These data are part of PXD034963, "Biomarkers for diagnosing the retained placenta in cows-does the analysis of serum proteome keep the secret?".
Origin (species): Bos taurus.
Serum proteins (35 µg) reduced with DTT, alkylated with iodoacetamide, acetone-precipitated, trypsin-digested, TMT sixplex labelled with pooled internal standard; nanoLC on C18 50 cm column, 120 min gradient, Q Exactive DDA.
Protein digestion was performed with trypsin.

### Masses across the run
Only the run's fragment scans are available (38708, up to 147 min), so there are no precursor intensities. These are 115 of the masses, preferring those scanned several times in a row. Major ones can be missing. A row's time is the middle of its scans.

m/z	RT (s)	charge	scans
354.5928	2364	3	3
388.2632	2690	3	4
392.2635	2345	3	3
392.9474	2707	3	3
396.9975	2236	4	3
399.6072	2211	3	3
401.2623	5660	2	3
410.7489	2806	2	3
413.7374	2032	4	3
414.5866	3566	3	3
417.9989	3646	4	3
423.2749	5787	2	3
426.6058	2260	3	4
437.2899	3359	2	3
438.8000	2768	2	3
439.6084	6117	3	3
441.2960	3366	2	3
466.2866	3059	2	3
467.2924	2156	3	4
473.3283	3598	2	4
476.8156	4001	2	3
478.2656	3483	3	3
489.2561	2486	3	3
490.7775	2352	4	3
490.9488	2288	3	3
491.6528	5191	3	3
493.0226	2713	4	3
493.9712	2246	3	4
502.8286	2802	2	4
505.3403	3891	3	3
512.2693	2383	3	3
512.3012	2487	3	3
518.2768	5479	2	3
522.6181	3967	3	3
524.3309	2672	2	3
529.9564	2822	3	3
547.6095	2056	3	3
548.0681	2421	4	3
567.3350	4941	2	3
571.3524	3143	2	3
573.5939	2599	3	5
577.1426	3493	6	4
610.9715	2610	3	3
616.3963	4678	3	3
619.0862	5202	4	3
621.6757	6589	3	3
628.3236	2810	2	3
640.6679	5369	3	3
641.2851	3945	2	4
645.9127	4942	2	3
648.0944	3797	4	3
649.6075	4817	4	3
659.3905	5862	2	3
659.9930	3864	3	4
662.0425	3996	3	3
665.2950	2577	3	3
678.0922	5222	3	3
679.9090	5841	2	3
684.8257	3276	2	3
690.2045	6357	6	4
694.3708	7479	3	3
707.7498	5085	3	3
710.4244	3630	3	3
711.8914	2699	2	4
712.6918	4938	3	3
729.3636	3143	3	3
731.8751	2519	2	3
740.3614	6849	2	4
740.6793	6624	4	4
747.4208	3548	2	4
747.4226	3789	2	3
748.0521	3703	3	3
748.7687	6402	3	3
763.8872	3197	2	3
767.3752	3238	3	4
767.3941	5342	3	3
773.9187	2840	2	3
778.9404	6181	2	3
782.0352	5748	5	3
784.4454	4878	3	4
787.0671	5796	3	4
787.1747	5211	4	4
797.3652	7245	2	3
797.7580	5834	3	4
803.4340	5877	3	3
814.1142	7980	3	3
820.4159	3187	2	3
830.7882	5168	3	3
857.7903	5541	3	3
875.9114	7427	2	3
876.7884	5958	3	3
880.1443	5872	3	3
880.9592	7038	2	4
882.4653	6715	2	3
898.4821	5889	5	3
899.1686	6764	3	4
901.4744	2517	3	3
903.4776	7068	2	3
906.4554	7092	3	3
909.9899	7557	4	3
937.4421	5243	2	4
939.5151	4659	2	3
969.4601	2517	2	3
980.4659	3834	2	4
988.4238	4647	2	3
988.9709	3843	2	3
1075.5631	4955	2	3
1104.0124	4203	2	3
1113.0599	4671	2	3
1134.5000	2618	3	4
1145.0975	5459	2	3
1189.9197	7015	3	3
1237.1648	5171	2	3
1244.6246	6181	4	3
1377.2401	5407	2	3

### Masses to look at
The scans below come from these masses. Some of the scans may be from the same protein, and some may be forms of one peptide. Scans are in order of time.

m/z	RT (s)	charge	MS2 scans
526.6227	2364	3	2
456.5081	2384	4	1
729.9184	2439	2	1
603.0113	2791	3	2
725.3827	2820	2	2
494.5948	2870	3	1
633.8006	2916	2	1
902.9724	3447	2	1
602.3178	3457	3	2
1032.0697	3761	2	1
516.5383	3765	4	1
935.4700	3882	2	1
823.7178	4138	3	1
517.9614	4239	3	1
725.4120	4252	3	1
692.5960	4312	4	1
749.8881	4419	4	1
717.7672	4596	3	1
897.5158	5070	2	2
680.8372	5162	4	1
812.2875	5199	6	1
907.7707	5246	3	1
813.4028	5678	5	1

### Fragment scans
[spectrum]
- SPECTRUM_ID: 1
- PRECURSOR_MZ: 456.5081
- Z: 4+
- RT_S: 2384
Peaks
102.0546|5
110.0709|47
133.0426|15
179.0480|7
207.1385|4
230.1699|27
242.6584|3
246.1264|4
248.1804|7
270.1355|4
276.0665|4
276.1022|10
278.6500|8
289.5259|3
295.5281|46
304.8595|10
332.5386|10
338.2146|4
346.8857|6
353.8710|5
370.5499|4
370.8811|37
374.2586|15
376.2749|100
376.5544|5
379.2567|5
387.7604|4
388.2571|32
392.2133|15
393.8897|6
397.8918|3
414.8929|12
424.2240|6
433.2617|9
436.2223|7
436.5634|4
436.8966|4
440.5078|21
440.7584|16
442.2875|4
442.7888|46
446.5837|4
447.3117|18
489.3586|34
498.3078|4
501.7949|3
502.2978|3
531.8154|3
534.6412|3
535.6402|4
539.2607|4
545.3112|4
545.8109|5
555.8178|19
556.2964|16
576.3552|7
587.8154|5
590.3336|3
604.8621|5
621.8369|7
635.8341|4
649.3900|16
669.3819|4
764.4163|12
Fragment assignments:
376.2749 → y1
489.3586 → y2
649.3900 → y3
764.4163 → y4
388.2571 → b3^2
304.8595 → b4^3
353.8710 → b5^3
587.8154 → b6^2
392.2133 → b6^3
440.5078 → prec-CH4SO^4
110.0709 → H immonium
133.0426 → C(cam) immonium
230.1699 → intact tag
440.7584 → prec-CH4SO^4 13C
Possible sequences:
#1 [TMT6plex]-K[TMT6plex]TSHM[Oxidation]DC[Carbamidomethyl]IK[TMT6plex] (very high)
Source protein: Serotransferrin (TF, Q29443)

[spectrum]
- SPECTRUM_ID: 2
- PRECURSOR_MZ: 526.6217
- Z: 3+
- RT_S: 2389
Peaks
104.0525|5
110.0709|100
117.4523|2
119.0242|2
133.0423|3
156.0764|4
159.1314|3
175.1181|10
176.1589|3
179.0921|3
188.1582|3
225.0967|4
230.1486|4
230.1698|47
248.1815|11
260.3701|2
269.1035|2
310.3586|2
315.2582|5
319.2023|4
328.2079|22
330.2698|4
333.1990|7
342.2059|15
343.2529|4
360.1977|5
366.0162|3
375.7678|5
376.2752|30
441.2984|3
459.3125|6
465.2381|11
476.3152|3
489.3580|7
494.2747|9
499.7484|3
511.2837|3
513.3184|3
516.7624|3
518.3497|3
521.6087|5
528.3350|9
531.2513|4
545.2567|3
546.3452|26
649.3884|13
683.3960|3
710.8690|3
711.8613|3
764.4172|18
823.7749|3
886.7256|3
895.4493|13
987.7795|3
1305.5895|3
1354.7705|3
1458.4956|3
Against scan 1, this peptide measures about 245.16 Da lighter. Shared peaks include scan 1's y1, y2, y3 and y4. Shifted by that mass, divided by the ion's charge: scan 1's b6^2 to 465.2381.
Fragment assignments:
376.2752 → y1
489.3580 → y2
649.3884 → y3
764.4172 → y4
895.4493 → y5
516.7624 → y6^2
459.3125 → b2
546.3452 → b3
683.3960 → b4
342.2059 → b4^2
465.2381 → b6^2
545.2567 → b7^2
441.2984 → b2-H2O
528.3350 → b3-H2O
333.1990 → b4-H2O^2
330.2698 → a1
518.3497 → a3
225.0967 → SH internal
104.0525 → M immonium
110.0709 → H immonium
133.0423 → C(cam) immonium
230.1698 → intact tag
Possible sequences:
#1 K[TMT6plex]TSHMDC[Carbamidomethyl]IK[TMT6plex] (moderate)
#2 [TMT6plex]-KTSHMDC[Carbamidomethyl]IK[TMT6plex] (very low)
Positional isomers that this scan does not fully resolve.
Source protein: Serotransferrin (TF, Q29443)

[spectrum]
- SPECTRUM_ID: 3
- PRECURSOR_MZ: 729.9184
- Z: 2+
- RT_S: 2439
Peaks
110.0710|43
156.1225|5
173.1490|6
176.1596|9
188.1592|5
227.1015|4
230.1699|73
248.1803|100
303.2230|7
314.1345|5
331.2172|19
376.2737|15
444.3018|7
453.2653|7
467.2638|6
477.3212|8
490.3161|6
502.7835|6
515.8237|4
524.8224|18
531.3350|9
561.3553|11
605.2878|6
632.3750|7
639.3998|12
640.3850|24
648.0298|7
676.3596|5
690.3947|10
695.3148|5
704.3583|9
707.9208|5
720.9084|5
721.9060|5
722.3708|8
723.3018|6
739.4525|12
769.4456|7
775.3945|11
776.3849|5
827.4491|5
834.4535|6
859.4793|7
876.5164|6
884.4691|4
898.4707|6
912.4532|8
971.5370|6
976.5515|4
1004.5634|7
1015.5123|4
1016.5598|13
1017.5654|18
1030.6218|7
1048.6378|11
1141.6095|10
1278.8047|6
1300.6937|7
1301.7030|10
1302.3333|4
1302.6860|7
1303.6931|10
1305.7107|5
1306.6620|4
Fragment assignments:
376.2737 → y1
490.3161 → y2
561.3553 → y3
690.3947 → y4
827.4491 → y5
1015.5123 → y7
331.2172 → b1
444.3018 → b2
531.3350 → b3
632.3750 → b4
769.4456 → b5
898.4707 → b6
303.2230 → a1
720.9084 → prec-H2O^2
110.0710 → H immonium
230.1699 → intact tag
Possible sequences:
#1 [TMT6plex]-TISTHEANK[TMT6plex] (very high)
Source protein: Serotransferrin (TF, Q29443)

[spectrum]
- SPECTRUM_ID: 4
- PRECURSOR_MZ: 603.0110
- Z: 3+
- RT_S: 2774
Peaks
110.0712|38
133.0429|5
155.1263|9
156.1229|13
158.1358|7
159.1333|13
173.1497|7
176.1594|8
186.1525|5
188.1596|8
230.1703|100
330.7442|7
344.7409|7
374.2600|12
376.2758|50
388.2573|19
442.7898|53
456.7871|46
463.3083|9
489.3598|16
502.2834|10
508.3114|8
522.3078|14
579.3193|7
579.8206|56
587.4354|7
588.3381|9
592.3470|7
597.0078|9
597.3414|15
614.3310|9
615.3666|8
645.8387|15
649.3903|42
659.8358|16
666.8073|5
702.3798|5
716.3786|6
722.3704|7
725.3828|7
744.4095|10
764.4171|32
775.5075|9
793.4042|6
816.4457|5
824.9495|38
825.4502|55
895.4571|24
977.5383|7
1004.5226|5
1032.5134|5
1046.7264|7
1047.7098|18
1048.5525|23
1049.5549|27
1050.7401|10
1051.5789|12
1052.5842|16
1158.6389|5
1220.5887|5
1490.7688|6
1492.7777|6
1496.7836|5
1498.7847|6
Against scan 1, this peptide measures about 15.99 Da lighter. Shared peaks include that scan's b3^2, y1, y2, y3 and y4. Shifted by that mass, divided by the ion's charge: scan 1's b6^2 to 579.8206.
Fragment assignments:
376.2758 → y1
489.3598 → y2
649.3903 → y3
764.4171 → y4
895.4571 → y5
1032.5134 → y6
1220.5887 → y8
344.7409 → b2^2
775.5075 → b3
388.2573 → b3^2
456.7871 → b4^2
522.3078 → b5^2
1158.6389 → b6
579.8206 → b6^2
659.8358 → b7^2
716.3786 → b8^2
597.0078 → prec-H2O^3
110.0712 → H immonium
133.0429 → C(cam) immonium
230.1703 → intact tag
597.3414 → prec-H2O^3 13C
Possible sequences:
#1 [TMT6plex]-K[TMT6plex]TSHMDC[Carbamidomethyl]IK[TMT6plex] (very high)
Source protein: Serotransferrin (TF, Q29443)

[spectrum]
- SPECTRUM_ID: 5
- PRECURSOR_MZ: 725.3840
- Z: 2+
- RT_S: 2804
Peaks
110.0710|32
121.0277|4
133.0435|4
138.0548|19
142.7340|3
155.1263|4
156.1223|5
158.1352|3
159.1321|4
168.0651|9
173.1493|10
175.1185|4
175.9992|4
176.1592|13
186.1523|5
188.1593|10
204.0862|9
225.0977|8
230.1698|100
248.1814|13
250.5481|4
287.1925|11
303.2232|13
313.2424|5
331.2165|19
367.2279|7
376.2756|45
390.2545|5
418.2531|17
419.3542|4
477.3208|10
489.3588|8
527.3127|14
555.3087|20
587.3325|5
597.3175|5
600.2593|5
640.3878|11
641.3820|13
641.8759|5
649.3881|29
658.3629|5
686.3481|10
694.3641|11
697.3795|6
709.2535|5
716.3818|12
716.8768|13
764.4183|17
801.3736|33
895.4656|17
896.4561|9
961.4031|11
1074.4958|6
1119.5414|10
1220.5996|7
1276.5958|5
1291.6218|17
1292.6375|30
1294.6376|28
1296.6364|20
Compared with scan 4, this peptide measures about 357.26 Da lighter. Recurring here: scan 4's y1, y2, y3, y4 and y5. Shifted by that mass: scan 4's b3 to 418.2531 (b2 here), b6 to 801.3736 (b5 here).
Fragment assignments:
376.2756 → y1
489.3588 → y2
649.3881 → y3
764.4183 → y4
895.4656 → y5
1119.5414 → y7
331.2165 → b1
418.2531 → b2
555.3087 → b3
686.3481 → b4
801.3736 → b5
961.4031 → b6
1074.4958 → b7
303.2232 → a1
390.2545 → a2
527.3127 → a3
716.3818 → prec-H2O^2
716.8768 → prec-NH3^2
225.0977 → SH internal
110.0710 → H immonium
133.0435 → C(cam) immonium
230.1698 → intact tag
Possible sequences:
#1 [TMT6plex]-TSHMDC[Carbamidomethyl]IK[TMT6plex] (very high)
Source protein: Serotransferrin (TF, Q29443)

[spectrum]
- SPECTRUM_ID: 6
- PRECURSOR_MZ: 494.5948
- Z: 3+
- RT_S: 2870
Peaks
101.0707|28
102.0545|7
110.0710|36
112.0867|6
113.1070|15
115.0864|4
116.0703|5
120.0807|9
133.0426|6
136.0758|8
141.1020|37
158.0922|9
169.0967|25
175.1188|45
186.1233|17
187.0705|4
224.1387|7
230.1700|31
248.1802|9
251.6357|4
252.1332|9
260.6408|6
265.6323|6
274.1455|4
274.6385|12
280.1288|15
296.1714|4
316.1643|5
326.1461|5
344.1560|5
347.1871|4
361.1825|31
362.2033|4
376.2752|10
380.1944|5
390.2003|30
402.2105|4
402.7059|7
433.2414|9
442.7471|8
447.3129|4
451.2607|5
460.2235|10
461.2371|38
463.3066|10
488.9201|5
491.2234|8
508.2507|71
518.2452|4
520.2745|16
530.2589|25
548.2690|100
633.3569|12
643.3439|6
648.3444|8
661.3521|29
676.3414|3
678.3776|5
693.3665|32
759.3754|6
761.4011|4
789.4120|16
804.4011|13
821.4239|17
Fragment assignments: none made
Possible sequences: no confident match

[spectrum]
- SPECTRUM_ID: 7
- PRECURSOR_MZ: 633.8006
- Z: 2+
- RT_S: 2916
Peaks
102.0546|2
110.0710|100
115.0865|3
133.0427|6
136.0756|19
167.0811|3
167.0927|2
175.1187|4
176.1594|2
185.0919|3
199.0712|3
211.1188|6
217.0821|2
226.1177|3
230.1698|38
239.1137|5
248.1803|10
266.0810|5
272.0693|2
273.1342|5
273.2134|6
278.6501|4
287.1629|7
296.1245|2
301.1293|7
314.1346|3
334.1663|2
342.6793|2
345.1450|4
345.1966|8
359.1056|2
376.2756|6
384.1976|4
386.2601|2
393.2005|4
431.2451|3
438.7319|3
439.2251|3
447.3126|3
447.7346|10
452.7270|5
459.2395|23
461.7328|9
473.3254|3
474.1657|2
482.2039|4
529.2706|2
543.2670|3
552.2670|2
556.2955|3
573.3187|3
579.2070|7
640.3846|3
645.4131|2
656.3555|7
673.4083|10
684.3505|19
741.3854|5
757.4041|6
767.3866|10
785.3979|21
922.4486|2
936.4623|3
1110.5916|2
Fragment assignments:
345.1450 → y2
482.2039 → y3
345.1966 → b1
459.2395 → b2
556.2955 → b3
684.3505 → b4
785.3979 → b5
461.7328 → b6^2
543.2670 → b7^2
767.3866 → b5-H2O
452.7270 → b6-H2O^2
431.2451 → a2
656.3555 → a4
757.4041 → a5
211.1188 → TH-CO internal
226.1177 → PQ internal
239.1137 → TH internal
273.1342 → HY-CO internal
301.1293 → HY internal
110.0710 → H immonium
136.0756 → Y immonium
230.1698 → intact tag
Possible sequences:
#1 [TMT6plex]-DNPQTHYY (very high)
Source protein: Serotransferrin (TF, Q29443)

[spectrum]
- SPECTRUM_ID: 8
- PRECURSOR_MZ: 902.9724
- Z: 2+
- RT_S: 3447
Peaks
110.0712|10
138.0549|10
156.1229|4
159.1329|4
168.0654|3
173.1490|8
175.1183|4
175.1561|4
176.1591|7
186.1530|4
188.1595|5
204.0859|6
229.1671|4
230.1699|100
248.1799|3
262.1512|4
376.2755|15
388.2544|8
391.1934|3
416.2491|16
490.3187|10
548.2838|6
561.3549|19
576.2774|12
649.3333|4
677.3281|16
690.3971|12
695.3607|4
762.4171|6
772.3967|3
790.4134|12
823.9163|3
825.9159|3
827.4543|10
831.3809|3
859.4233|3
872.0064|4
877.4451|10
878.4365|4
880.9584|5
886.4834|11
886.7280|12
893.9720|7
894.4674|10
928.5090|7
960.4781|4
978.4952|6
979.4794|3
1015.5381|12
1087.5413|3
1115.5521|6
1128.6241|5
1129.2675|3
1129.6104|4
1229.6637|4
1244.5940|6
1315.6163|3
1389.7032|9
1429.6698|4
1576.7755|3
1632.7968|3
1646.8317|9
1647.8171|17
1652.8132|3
Compared with scan 3, this peptide measures about 346.11 Da heavier. Shared peaks include that scan's y1, y2, y3, y4 and y5. Shifted by that mass: that scan's b1 to 677.3281 (b3 here), b2 to 790.4134 (b4 here), b3 to 877.4451 (b5 here), b4 to 978.4952 (b6 here), b5 to 1115.5521 (b7 here).
Fragment assignments:
376.2755 → y1
490.3187 → y2
561.3549 → y3
690.3971 → y4
827.4543 → y5
928.5090 → y6
1015.5381 → y7
1128.6241 → y8
1229.6637 → y9
1389.7032 → y10
695.3607 → y10^2
416.2491 → b1
576.2774 → b2
677.3281 → b3
790.4134 → b4
877.4451 → b5
978.4952 → b6
1115.5521 → b7
1244.5940 → b8
1315.6163 → b9
1429.6698 → b10
772.3967 → b4-H2O
859.4233 → b5-H2O
960.4781 → b6-H2O
388.2544 → a1
548.2838 → a2
649.3333 → a3
762.4171 → a4
893.9720 → prec-H2O^2
894.4674 → prec-NH3^2
110.0712 → H immonium
230.1699 → intact tag
Possible sequences:
#1 [TMT6plex]-WC[Carbamidomethyl]TISTHEANK[TMT6plex] (very high)
Source protein: Serotransferrin (TF, Q29443)

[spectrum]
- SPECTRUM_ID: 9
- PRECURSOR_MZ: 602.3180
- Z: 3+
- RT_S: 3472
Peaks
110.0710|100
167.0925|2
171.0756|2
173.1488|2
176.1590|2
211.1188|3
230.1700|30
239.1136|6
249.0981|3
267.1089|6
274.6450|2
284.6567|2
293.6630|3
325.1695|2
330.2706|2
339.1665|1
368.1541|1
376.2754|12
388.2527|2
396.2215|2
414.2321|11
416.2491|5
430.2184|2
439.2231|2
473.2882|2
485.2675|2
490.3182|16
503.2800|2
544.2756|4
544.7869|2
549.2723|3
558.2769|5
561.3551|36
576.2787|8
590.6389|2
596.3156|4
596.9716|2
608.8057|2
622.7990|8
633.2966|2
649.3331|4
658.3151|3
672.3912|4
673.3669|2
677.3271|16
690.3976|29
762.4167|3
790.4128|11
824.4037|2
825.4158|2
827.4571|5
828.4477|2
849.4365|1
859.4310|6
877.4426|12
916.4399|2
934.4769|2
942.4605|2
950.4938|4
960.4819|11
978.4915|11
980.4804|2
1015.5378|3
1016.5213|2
The same neutral mass as scan 8, at another charge and at about the same time. Recurring here: scan 8's b5, b6, y1, y2, y3, y4, y5 and y7.
Fragment assignments:
376.2754 → y1
490.3182 → y2
561.3551 → y3
690.3976 → y4
827.4571 → y5
414.2321 → y5^2
1015.5378 → y7
416.2491 → b1
576.2787 → b2
677.3271 → b3
790.4128 → b4
877.4426 → b5
978.4915 → b6
558.2769 → b7^2
622.7990 → b8^2
658.3151 → b9^2
473.2882 → y2-NH3
672.3912 → y4-H2O
673.3669 → y4-NH3
859.4310 → b5-H2O
960.4819 → b6-H2O
549.2723 → b7-H2O^2
388.2527 → a1
649.3331 → a3
762.4167 → a4
950.4938 → a6
596.3156 → prec-H2O^3
211.1188 → TH-CO internal
239.1136 → TH internal
249.0981 → HE-H2O internal
267.1089 → HE internal
368.1541 → THE internal
110.0710 → H immonium
230.1700 → intact tag
Possible sequences:
#1 [TMT6plex]-WC[Carbamidomethyl]TISTHEANK[TMT6plex] (very high)
Source protein: Serotransferrin (TF, Q29443)

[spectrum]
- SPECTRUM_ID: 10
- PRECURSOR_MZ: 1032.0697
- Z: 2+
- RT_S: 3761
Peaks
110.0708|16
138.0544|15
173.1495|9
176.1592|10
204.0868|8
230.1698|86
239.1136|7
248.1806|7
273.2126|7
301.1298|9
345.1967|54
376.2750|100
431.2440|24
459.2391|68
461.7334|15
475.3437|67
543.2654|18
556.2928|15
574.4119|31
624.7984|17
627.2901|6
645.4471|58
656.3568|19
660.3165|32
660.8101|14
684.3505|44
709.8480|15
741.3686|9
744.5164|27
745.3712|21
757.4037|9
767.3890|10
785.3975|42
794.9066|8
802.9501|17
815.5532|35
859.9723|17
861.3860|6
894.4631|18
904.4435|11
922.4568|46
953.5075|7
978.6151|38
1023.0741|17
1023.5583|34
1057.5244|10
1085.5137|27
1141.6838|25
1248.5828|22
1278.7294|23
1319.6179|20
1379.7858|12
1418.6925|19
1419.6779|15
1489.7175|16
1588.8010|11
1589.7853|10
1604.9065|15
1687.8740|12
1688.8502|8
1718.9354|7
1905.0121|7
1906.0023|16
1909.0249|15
Against scan 7, this peptide measures about 796.54 Da heavier. Shared peaks include that scan's b1, b2, b3, b4, b5 and b7^2. Shifted by that mass: scan 7's y2 to 1141.6838 (y8 here), y3 to 1278.7294 (y9 here).
Fragment assignments:
376.2750 → y1
475.3437 → y2
574.4119 → y3
645.4471 → y4
744.5164 → y5
815.5532 → y6
978.6151 → y7
1141.6838 → y8
1278.7294 → y9
1379.7858 → y10
1604.9065 → y12
802.9501 → y12^2
1718.9354 → y13
859.9723 → y13^2
345.1967 → b1
459.2391 → b2
556.2928 → b3
684.3505 → b4
785.3975 → b5
922.4568 → b6
1085.5137 → b7
543.2654 → b7^2
1248.5828 → b8
624.7984 → b8^2
1319.6179 → b9
660.3165 → b9^2
1418.6925 → b10
709.8480 → b10^2
1489.7175 → b11
745.3712 → b11^2
1588.8010 → b12
794.9066 → b12^2
1687.8740 → b13
767.3890 → b5-H2O
904.4435 → b6-H2O
431.2440 → a2
656.3568 → a4
757.4037 → a5
894.4631 → a6
1057.5244 → a7
1023.0741 → prec-H2O^2
1023.5583 → prec-NH3^2
239.1136 → TH internal
301.1298 → HY internal
627.2901 → PQTHY internal
110.0708 → H immonium
230.1698 → intact tag
Possible sequences:
#1 [TMT6plex]-DNPQTHYYAVAVVK[TMT6plex] (very high)
Source protein: Serotransferrin (TF, Q29443)

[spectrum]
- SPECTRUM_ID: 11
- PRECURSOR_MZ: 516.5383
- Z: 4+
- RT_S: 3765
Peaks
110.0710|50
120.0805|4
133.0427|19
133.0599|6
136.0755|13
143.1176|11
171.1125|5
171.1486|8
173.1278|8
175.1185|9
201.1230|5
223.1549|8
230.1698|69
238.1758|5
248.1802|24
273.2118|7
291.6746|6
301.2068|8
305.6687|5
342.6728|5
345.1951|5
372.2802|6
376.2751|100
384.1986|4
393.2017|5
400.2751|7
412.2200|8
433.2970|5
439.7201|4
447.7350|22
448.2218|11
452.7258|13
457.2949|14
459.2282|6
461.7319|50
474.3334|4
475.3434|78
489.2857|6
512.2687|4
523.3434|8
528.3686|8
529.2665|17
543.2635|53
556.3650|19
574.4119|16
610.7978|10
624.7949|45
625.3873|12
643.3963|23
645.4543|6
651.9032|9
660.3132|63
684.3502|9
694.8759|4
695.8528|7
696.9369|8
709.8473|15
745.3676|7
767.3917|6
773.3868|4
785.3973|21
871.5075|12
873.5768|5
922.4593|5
Same neutral mass as scan 10, at another charge and at about the same time. Shared peaks include scan 10's b8^2, b9^2, b10^2, b11^2, y1, y2, y3 and y4.
Fragment assignments:
376.2751 → y1
475.3434 → y2
238.1758 → y2^2
574.4119 → y3
645.4543 → y4
345.1951 → b1
684.3502 → b4
785.3973 → b5
922.4593 → b6
461.7319 → b6^2
543.2635 → b7^2
624.7949 → b8^2
660.3132 → b9^2
709.8473 → b10^2
745.3676 → b11^2
767.3917 → b5-H2O
452.7258 → b6-H2O^2
143.1176 → AV-CO internal
171.1125 → AV internal
110.0710 → H immonium
136.0755 → Y immonium
230.1698 → intact tag
Possible sequences:
#1 [TMT6plex]-DNPQTHYYAVAVVK[TMT6plex] (very high)
Source protein: Serotransferrin (TF, Q29443)

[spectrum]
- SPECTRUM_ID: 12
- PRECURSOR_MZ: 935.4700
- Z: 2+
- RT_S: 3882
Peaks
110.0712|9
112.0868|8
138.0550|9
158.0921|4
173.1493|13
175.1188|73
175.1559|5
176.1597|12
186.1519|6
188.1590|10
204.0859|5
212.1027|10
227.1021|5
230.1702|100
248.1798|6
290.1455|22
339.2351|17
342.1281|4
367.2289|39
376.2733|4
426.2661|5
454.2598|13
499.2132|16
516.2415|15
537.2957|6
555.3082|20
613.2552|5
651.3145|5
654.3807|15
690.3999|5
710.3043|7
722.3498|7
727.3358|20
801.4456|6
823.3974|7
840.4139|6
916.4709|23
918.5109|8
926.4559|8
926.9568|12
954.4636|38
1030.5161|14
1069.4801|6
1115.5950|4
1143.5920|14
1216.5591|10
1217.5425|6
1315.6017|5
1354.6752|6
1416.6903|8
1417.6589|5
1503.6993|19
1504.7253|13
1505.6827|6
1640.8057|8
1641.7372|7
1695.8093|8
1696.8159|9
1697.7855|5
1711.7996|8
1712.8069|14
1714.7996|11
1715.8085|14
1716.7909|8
Fragment assignments:
175.1188 → y1
290.1455 → y2
516.2415 → y4
727.3358 → y6
840.4139 → y7
954.4636 → y8
1069.4801 → y9
1216.5591 → y10
1416.6903 → y12
1503.6993 → y13
367.2289 → b1
454.2598 → b2
555.3082 → b3
654.3807 → b4
801.4456 → b5
916.4709 → b6
1030.5161 → b7
1143.5920 → b8
1695.8093 → b13
158.0921 → y1-NH3
499.2132 → y4-NH3
613.2552 → y5-NH3
710.3043 → y6-NH3
823.3974 → y7-NH3
537.2957 → b3-H2O
339.2351 → a1
426.2661 → a2
926.4559 → prec-H2O^2
926.9568 → prec-NH3^2
212.1027 → PN internal
227.1021 → PE internal
342.1281 → PED internal
110.0712 → H immonium
112.0868 → R-NH3 immonium
230.1702 → intact tag
1696.8159 → b13 13C
Possible sequences:
#1 [TMT6plex]-HSTVFDNLPNPEDR (very high)
Source protein: Serotransferrin (TF, Q29443)

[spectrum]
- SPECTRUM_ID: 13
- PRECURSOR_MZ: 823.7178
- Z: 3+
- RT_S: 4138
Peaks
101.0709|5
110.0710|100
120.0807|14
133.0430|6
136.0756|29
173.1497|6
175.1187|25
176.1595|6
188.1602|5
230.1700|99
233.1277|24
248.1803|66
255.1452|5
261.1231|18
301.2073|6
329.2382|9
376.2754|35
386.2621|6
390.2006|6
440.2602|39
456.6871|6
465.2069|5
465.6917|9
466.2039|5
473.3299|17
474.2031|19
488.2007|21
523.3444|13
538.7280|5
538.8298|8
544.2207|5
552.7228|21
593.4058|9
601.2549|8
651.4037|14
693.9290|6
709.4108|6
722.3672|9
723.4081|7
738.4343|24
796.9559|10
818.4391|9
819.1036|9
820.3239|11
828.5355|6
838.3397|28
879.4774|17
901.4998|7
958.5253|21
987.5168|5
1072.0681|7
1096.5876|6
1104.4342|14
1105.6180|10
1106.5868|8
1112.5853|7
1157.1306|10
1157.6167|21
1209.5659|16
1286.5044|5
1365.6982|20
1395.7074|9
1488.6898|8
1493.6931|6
Fragment assignments: none made
Possible sequences: not identified

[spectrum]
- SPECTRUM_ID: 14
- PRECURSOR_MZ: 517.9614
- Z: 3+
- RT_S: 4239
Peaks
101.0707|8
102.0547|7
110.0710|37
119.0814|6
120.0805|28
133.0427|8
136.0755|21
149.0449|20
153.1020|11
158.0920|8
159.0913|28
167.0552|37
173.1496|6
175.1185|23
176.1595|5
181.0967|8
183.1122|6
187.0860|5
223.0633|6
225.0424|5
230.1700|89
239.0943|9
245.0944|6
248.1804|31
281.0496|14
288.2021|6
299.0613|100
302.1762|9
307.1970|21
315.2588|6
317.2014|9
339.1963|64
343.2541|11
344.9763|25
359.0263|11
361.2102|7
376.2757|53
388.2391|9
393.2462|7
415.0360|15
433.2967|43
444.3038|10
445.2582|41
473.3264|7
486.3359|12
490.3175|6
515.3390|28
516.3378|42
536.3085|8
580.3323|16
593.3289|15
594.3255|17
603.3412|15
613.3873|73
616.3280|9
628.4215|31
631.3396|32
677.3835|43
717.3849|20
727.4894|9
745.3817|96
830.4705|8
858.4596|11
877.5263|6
Fragment assignments:
376.2757 → y1
317.2014 → b1
388.2391 → b2
445.2582 → b3
631.3396 → b4
745.3817 → b5
858.4596 → b6
603.3412 → a4
717.3849 → a5
830.4705 → a6
159.0913 → W immonium
230.1700 → intact tag
Possible sequences:
#1 [TMT6plex]-SAGWNIPM[Oxidation]AK[TMT6plex] selected as M+3 (high)
#2 [TMT6plex]-SAGWNIP[Oxidation]MAK[TMT6plex] selected as M+3 (very low)
Positional isomers that this scan does not fully resolve.
Source protein: Serotransferrin (TF, Q29443)

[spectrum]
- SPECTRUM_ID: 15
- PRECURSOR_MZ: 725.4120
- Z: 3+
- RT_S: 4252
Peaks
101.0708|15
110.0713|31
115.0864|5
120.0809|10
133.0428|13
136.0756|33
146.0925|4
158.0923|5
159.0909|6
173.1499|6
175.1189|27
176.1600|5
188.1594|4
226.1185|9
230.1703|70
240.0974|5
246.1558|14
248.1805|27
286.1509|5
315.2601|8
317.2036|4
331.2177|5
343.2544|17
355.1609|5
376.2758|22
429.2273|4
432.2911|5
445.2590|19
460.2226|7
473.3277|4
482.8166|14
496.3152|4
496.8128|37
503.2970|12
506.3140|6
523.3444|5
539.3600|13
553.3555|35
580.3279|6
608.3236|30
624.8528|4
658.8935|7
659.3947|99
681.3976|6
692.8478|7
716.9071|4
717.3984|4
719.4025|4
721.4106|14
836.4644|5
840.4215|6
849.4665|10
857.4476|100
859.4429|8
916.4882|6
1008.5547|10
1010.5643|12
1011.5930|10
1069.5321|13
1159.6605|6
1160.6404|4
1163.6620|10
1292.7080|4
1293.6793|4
Fragment assignments:
175.1189 → y1
503.2970 → y4
857.4476 → y7
429.2273 → y7^2
1069.5321 → y9
916.4882 → y13^2
343.2544 → b1
506.3140 → b2
432.2911 → b3^2
496.8128 → b4^2
553.3555 → b5^2
659.3947 → b7^2
836.4644 → b10^2
158.0923 → y1-NH3
286.1509 → y2-NH3
840.4215 → y7-NH3
315.2601 → a1
719.4025 → prec-H2O^3
226.1185 → PQ internal
355.1609 → PQE internal
101.0708 → Q immonium
136.0756 → Y immonium
230.1703 → intact tag
Possible sequences:
#1 [TMT6plex]-LYK[TMT6plex]ELPDPQESIQR (very high)
Source protein: Serotransferrin (TF, Q29443)

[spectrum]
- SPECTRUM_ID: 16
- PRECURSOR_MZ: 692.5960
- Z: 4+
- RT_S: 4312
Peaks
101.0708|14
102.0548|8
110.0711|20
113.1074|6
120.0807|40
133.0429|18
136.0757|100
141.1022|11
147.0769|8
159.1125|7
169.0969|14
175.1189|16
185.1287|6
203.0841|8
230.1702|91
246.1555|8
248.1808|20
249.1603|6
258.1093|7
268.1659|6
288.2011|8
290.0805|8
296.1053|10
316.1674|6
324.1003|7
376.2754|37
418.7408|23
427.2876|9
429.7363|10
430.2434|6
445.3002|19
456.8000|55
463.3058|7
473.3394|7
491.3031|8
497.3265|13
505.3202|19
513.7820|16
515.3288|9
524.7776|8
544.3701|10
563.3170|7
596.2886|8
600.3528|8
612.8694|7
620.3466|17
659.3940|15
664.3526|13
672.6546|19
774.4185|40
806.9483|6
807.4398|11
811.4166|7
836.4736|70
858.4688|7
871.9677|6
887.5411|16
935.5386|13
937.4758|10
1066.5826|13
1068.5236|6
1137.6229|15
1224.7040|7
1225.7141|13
Fragment assignments:
175.1189 → y1
246.1555 → y2
515.3288 → y5
836.4736 → y8
418.7408 → y8^2
935.5386 → y9
1066.5826 → y10
1137.6229 → y11
445.3002 → b2
544.3701 → b3
659.3940 → b4
774.4185 → b5
937.4758 → b6
427.2876 → b2-H2O
316.1674 → LAM internal
101.0708 → Q immonium
102.0548 → E immonium
110.0711 → H immonium
133.0429 → C(cam) immonium
136.0757 → Y immonium
230.1702 → intact tag
Possible sequences:
#1 K[TMT6plex]SVDDYQEC[Carbamidomethyl]YLAMVPSHAVVAR (very high)
Source protein: Serotransferrin (TF, Q29443)

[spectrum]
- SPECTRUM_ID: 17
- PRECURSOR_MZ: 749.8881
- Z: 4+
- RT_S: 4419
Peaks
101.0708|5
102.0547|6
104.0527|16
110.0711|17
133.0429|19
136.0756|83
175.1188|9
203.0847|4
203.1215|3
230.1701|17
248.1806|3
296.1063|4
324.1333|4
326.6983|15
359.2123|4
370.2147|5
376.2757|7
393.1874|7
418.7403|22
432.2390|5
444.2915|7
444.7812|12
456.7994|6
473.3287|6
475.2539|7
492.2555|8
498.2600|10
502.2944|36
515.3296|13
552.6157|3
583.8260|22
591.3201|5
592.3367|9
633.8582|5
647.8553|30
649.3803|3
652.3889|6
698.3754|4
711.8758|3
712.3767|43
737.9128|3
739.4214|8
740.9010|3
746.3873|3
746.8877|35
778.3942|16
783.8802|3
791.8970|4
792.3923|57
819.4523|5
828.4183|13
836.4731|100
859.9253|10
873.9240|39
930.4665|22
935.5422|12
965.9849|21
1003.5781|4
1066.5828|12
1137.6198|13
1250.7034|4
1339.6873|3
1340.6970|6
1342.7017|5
Compared with scan 16, the neutral mass is about 229.17 Da heavier. The peaks in common include that scan's y1, y5, y8, y8^2, y9, y10 and y11. Moved by the same mass: that scan's b5 to 1003.5781.
Fragment assignments:
175.1188 → y1
444.2915 → y4
515.3296 → y5
652.3889 → y6
326.6983 → y6^2
739.4214 → y7
370.2147 → y7^2
836.4731 → y8
418.7403 → y8^2
935.5422 → y9
1066.5828 → y10
1137.6198 → y11
1250.7034 → y12
444.7812 → b4^2
1003.5781 → b5
502.2944 → b5^2
583.8260 → b6^2
647.8553 → b7^2
712.3767 → b8^2
792.3923 → b9^2
873.9240 → b10^2
930.4665 → b11^2
965.9849 → b12^2
819.4523 → y8-NH3
698.3754 → y13-H2O^2
778.3942 → y14-H2O^2
783.8802 → b9-NH3^2
203.0847 → AM internal
393.1874 → PSHA internal
492.2555 → PSHAV internal
101.0708 → Q immonium
102.0547 → E immonium
104.0527 → M immonium
110.0711 → H immonium
133.0429 → C(cam) immonium
136.0756 → Y immonium
230.1701 → intact tag
Possible sequences:
#1 [TMT6plex]-K[TMT6plex]SVDDYQEC[Carbamidomethyl]YLAMVPSHAVVAR (very high)
Source protein: Serotransferrin (TF, Q29443)

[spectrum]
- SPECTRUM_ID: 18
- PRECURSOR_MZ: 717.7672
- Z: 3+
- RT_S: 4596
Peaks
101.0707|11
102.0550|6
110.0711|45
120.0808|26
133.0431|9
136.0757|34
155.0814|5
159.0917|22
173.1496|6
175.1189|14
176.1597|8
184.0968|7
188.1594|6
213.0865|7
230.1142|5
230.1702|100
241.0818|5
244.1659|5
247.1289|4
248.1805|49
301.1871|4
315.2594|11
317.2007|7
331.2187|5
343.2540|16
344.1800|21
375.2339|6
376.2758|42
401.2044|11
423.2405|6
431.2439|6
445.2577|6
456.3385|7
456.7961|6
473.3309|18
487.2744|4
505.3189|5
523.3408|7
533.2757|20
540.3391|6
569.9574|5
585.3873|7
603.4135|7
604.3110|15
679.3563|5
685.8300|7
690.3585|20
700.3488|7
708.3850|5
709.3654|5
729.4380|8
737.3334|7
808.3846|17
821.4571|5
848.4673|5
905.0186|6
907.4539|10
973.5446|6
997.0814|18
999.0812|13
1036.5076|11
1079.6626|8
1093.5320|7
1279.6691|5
Fragment assignments:
376.2758 → y1
1079.6626 → y5
540.3391 → y5^2
848.4673 → y11^2
905.0186 → y12^2
343.2540 → b1
456.3385 → b2
585.3873 → b3
729.4380 → b5
973.5446 → b7
315.2594 → a1
102.0550 → E immonium
120.0808 → F immonium
133.0431 → C(cam) immonium
230.1702 → intact tag
Possible sequences:
#1 [TMT6plex]-ILESGPFVSC[Carbamidomethyl]VK[TMT6plex]K[TMT6plex] (very high)
Source protein: Serotransferrin (TF, Q29443)

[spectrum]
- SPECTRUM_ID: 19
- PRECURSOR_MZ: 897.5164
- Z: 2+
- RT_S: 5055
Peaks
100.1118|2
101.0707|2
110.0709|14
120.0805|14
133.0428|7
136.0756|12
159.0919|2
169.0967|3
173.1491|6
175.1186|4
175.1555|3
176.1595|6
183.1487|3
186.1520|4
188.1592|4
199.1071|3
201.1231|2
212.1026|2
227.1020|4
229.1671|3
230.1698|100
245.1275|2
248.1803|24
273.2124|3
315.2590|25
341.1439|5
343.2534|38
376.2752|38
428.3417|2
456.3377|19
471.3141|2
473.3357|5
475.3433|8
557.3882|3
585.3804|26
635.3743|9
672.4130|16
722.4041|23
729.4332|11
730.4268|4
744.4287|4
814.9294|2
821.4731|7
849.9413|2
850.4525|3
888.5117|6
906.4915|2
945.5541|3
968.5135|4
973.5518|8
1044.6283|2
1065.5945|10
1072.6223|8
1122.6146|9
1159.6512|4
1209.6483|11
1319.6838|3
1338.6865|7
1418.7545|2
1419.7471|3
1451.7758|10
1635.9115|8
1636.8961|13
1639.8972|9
Compared with scan 18, the neutral mass is about 357.26 Da lighter. Recurring here: scan 18's b1, b2, b3, b5, b7 and y1. Shifted by that mass: scan 18's y5 to 722.4041 (y4 here).
Fragment assignments:
376.2752 → y1
475.3433 → y2
635.3743 → y3
722.4041 → y4
821.4731 → y5
1065.5945 → y7
1122.6146 → y8
1209.6483 → y9
1338.6865 → y10
1451.7758 → y11
343.2534 → b1
456.3377 → b2
585.3804 → b3
672.4130 → b4
729.4332 → b5
973.5518 → b7
1072.6223 → b8
1159.6512 → b9
1319.6838 → b10
1418.7545 → b11
315.2590 → a1
428.3417 → a2
557.3882 → a3
945.5541 → a7
1044.6283 → a8
888.5117 → prec-H2O^2
245.1275 → PF internal
120.0805 → F immonium
133.0428 → C(cam) immonium
230.1698 → intact tag
1419.7471 → b11 13C
Possible sequences:
#1 [TMT6plex]-ILESGPFVSC[Carbamidomethyl]VK[TMT6plex] (very high)
Source protein: Serotransferrin (TF, Q29443)

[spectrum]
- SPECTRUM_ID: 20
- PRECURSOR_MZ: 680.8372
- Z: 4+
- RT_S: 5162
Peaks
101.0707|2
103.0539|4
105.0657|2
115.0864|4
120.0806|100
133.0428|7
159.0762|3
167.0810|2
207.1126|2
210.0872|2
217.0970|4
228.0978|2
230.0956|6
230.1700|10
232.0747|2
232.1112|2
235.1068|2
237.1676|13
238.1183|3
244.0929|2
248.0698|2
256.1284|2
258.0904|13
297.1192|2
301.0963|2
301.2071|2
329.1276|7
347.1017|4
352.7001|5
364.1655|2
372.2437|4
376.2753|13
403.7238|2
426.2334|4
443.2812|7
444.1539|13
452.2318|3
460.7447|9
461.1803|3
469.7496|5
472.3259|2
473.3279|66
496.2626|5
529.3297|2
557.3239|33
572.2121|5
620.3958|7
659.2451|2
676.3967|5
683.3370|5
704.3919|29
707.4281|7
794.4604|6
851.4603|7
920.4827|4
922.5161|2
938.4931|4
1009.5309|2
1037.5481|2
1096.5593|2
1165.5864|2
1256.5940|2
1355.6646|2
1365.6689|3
Fragment assignments:
376.2753 → y1
473.3279 → y2
237.1676 → y2^2
620.3958 → y3
707.4281 → y4
794.4604 → y5
922.5161 → y6
1037.5481 → y7
1365.6689 → y10
683.3370 → y10^2
301.2071 → b1
372.2437 → b2
443.2812 → b3
557.3239 → b4
704.3919 → b5
851.4603 → b6
938.4931 → b7
1009.5309 → b8
1096.5593 → b9
1256.5940 → b10
1355.6646 → b11
920.4827 → b7-H2O
529.3297 → a4
676.3967 → a5
159.0762 → SA internal
207.1126 → FS-CO internal
217.0970 → FS-H2O internal
230.0956 → PC[Carbamidomethyl]-CO internal
232.0747 → C[Carbamidomethyl]A internal
235.1068 → FS internal
244.0929 → DQ internal
248.0698 → SC[Carbamidomethyl] internal
258.0904 → PC[Carbamidomethyl] internal
329.1276 → PC[Carbamidomethyl]A internal
347.1017 → C[Carbamidomethyl]AD internal
444.1539 → PC[Carbamidomethyl]AD internal
572.2121 → PC[Carbamidomethyl]ADQ internal
659.2451 → PC[Carbamidomethyl]ADQS internal
101.0707 → Q immonium
120.0806 → F immonium
133.0428 → C(cam) immonium
230.1700 → intact tag
Possible sequences:
#1 [TMT6plex]-AAANFFSASC[Carbamidomethyl]VPC[Carbamidomethyl]ADQSSFPK[TMT6plex] (very high)
Source protein: Serotransferrin (TF, Q29443)

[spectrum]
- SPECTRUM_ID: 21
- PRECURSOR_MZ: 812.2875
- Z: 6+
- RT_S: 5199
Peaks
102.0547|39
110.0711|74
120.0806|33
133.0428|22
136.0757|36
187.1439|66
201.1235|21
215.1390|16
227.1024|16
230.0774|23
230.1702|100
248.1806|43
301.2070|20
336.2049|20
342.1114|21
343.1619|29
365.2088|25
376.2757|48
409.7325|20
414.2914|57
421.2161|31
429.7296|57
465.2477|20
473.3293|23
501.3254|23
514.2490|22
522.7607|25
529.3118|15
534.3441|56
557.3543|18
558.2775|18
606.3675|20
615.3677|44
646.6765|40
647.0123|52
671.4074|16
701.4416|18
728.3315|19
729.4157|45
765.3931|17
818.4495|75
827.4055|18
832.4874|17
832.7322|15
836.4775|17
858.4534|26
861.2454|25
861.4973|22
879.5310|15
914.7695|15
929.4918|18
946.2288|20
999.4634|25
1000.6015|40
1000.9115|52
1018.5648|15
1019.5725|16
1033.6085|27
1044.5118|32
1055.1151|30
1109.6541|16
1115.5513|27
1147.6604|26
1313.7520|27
Fragment assignments:
376.2757 → y1
534.3441 → y3
671.4074 → y4
336.2049 → y4^2
409.7325 → y5^2
1018.5648 → y7
1313.7520 → y10
1055.1151 → y15^2
879.5310 → y18^3
946.2288 → y20^3
1033.6085 → y22^3
1147.6604 → y26^3
301.2070 → b1
414.2914 → b2
501.3254 → b3
615.3677 → b4
729.4157 → b5
858.4534 → b6
929.4918 → b7
1044.5118 → b8
1115.5513 → b9
465.2477 → y6-H2O^2
473.3293 → a3
187.1439 → TL-CO internal
201.1235 → IS internal
215.1390 → TL internal
230.0774 → DGG internal
343.1619 → LDGG internal
102.0547 → E immonium
110.0711 → H immonium
120.0806 → F immonium
136.0757 → Y immonium
230.1702 → intact tag
1019.5725 → y7 13C
Possible sequences:
#1 [TMT6plex]-AISNNEADAVTLDGGLVYEAGLK[TMT6plex]PNNLK[TMT6plex]PVVAEFHGTK[TMT6plex] (very high)
Source protein: Serotransferrin (TF, Q29443)

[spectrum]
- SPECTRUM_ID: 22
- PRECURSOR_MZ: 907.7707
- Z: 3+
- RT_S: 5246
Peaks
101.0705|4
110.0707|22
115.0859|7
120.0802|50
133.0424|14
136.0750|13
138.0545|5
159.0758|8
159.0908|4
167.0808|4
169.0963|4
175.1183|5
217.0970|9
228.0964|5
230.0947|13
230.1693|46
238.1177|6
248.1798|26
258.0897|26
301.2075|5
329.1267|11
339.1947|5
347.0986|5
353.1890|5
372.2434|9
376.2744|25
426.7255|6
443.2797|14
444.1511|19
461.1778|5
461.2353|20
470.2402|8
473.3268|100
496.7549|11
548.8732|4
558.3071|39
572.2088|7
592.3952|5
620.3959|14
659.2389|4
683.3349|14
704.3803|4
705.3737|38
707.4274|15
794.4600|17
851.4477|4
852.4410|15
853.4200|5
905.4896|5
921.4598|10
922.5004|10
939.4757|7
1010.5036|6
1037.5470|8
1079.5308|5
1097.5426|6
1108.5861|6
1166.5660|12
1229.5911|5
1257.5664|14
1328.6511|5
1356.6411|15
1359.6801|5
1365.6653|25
Relative to scan 20, this peptide measures about 0.97 Da heavier. Shared peaks include that scan's y1, y2, y3, y4, y5, y7, y10 and y10^2. Moved by the same mass: that scan's b4 to 558.3071, b5 to 705.3737, b6 to 852.4410, b7 to 939.4757, b8 to 1010.5036.
Fragment assignments:
376.2744 → y1
473.3268 → y2
620.3959 → y3
707.4274 → y4
794.4600 → y5
1037.5470 → y7
1108.5861 → y8
1365.6653 → y10
683.3349 → y10^2
301.2075 → b1
372.2434 → b2
443.2797 → b3
558.3071 → b4
705.3737 → b5
852.4410 → b6
939.4757 → b7
1010.5036 → b8
1097.5426 → b9
1257.5664 → b10
1356.6411 → b11
905.4896 → y6-NH3
921.4598 → b7-H2O
1079.5308 → b9-H2O
1328.6511 → a11
159.0758 → SA internal
230.0947 → PC[Carbamidomethyl]-CO internal
258.0897 → PC[Carbamidomethyl] internal
329.1267 → PC[Carbamidomethyl]A internal
347.0986 → C[Carbamidomethyl]AD internal
444.1511 → PC[Carbamidomethyl]AD internal
572.2088 → PC[Carbamidomethyl]ADQ internal
659.2389 → PC[Carbamidomethyl]ADQS internal
101.0705 → Q immonium
120.0802 → F immonium
133.0424 → C(cam) immonium
230.1693 → intact tag
Possible sequences:
#1 [TMT6plex]-AAAN[Deamidated]FFSASC[Carbamidomethyl]VPC[Carbamidomethyl]ADQSSFPK[TMT6plex] (very high)
Source protein: Serotransferrin (TF, Q29443)

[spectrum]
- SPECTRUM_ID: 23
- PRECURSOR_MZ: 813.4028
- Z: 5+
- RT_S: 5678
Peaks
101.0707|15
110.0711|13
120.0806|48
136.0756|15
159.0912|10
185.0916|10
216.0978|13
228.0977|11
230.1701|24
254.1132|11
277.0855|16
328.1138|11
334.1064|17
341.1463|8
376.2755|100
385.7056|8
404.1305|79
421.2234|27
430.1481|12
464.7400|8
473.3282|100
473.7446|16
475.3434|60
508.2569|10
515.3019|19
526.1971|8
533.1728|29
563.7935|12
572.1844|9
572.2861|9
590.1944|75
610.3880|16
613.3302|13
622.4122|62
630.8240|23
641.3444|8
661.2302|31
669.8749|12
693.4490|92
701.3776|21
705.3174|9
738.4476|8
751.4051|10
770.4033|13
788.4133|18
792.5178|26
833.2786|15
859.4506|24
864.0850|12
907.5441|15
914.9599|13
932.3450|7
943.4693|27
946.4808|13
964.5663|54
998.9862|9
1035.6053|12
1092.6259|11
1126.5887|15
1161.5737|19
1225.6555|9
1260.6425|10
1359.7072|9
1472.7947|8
Fragment assignments:
376.2755 → y1
475.3434 → y2
622.4122 → y3
693.4490 → y4
792.5178 → y5
907.5441 → y6
964.5663 → y7
1035.6053 → y8
1092.6259 → y9
216.0978 → SGA internal
110.0711 → H immonium
120.0806 → F immonium
136.0756 → Y immonium
230.1701 → intact tag
Possible sequences:
#1 [TMT6plex]-C[Carbamidomethyl]AC[Carbamidomethyl]SNHEPYFGYSGAFK[TMT6plex]C[Carbamidomethyl]LMEGAGDVAFVK[TMT6plex] selected as M+3 (high)
#2 [TMT6plex]-C[Carbamidomethyl]AC[Carbamidomethyl]SN[Deamidated]HEPYFGYSGAFK[TMT6plex]C[Carbamidomethyl]LMEGAGDVAFVK[TMT6plex] selected as M+2 (very low)
Either deamidation, or the instrument picked a heavier isotope.
Source protein: Serotransferrin (TF, Q29443)

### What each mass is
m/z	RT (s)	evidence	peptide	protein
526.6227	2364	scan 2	K[TMT6plex]TSHMDC[Carbamidomethyl]IK[TMT6plex] (site uncertain)	TF
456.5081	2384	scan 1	[TMT6plex]-K[TMT6plex]TSHM[Oxidation]DC[Carbamidomethyl]IK[TMT6plex]	TF
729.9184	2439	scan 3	[TMT6plex]-TISTHEANK[TMT6plex]	TF
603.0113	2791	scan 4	[TMT6plex]-K[TMT6plex]TSHMDC[Carbamidomethyl]IK[TMT6plex]	TF
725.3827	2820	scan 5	[TMT6plex]-TSHMDC[Carbamidomethyl]IK[TMT6plex]	TF
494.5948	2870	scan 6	no label	-
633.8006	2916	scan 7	[TMT6plex]-DNPQTHYY	TF
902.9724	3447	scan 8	[TMT6plex]-WC[Carbamidomethyl]TISTHEANK[TMT6plex]	TF
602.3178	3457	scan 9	[TMT6plex]-WC[Carbamidomethyl]TISTHEANK[TMT6plex]	TF
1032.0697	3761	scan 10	[TMT6plex]-DNPQTHYYAVAVVK[TMT6plex]	TF
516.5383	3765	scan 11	[TMT6plex]-DNPQTHYYAVAVVK[TMT6plex]	TF
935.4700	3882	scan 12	[TMT6plex]-HSTVFDNLPNPEDR	TF
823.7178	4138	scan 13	no label	-
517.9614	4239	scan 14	[TMT6plex]-SAGWNIPM[Oxidation]AK[TMT6plex] selected as M+3 (site uncertain)	TF
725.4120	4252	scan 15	[TMT6plex]-LYK[TMT6plex]ELPDPQESIQR	TF
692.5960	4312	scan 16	K[TMT6plex]SVDDYQEC[Carbamidomethyl]YLAMVPSHAVVAR	TF
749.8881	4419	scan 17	[TMT6plex]-K[TMT6plex]SVDDYQEC[Carbamidomethyl]YLAMVPSHAVVAR	TF
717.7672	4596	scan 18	[TMT6plex]-ILESGPFVSC[Carbamidomethyl]VK[TMT6plex]K[TMT6plex]	TF
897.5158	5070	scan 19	[TMT6plex]-ILESGPFVSC[Carbamidomethyl]VK[TMT6plex]	TF
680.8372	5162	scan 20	[TMT6plex]-AAANFFSASC[Carbamidomethyl]VPC[Carbamidomethyl]ADQSSFPK[TMT6plex]	TF
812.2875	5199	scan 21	[TMT6plex]-AISNNEADAVTLDGGLVYEAGLK[TMT6plex]PNNLK[TMT6plex]PVVAEFHGTK[TMT6plex]	TF
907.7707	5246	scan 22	[TMT6plex]-AAAN[Deamidated]FFSASC[Carbamidomethyl]VPC[Carbamidomethyl]ADQSSFPK[TMT6plex]	TF
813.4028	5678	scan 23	[TMT6plex]-C[Carbamidomethyl]AC[Carbamidomethyl]SNHEPYFGYSGAFK[TMT6plex]C[Carbamidomethyl]LMEGAGDVAFVK[TMT6plex] selected as M+3	TF

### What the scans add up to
- Scans 1, 2, 3, 4, 5, 7, 8, 9, 10, 11, 12, 14, 15, 16, 17, 18, 19, 20, 21, 22 and 23: 15 peptides of Serotransferrin (TF, Q29443). These scans cover residues 27-37, 48-120, 143-187, 200-243 and 256-277 of its 704 residues.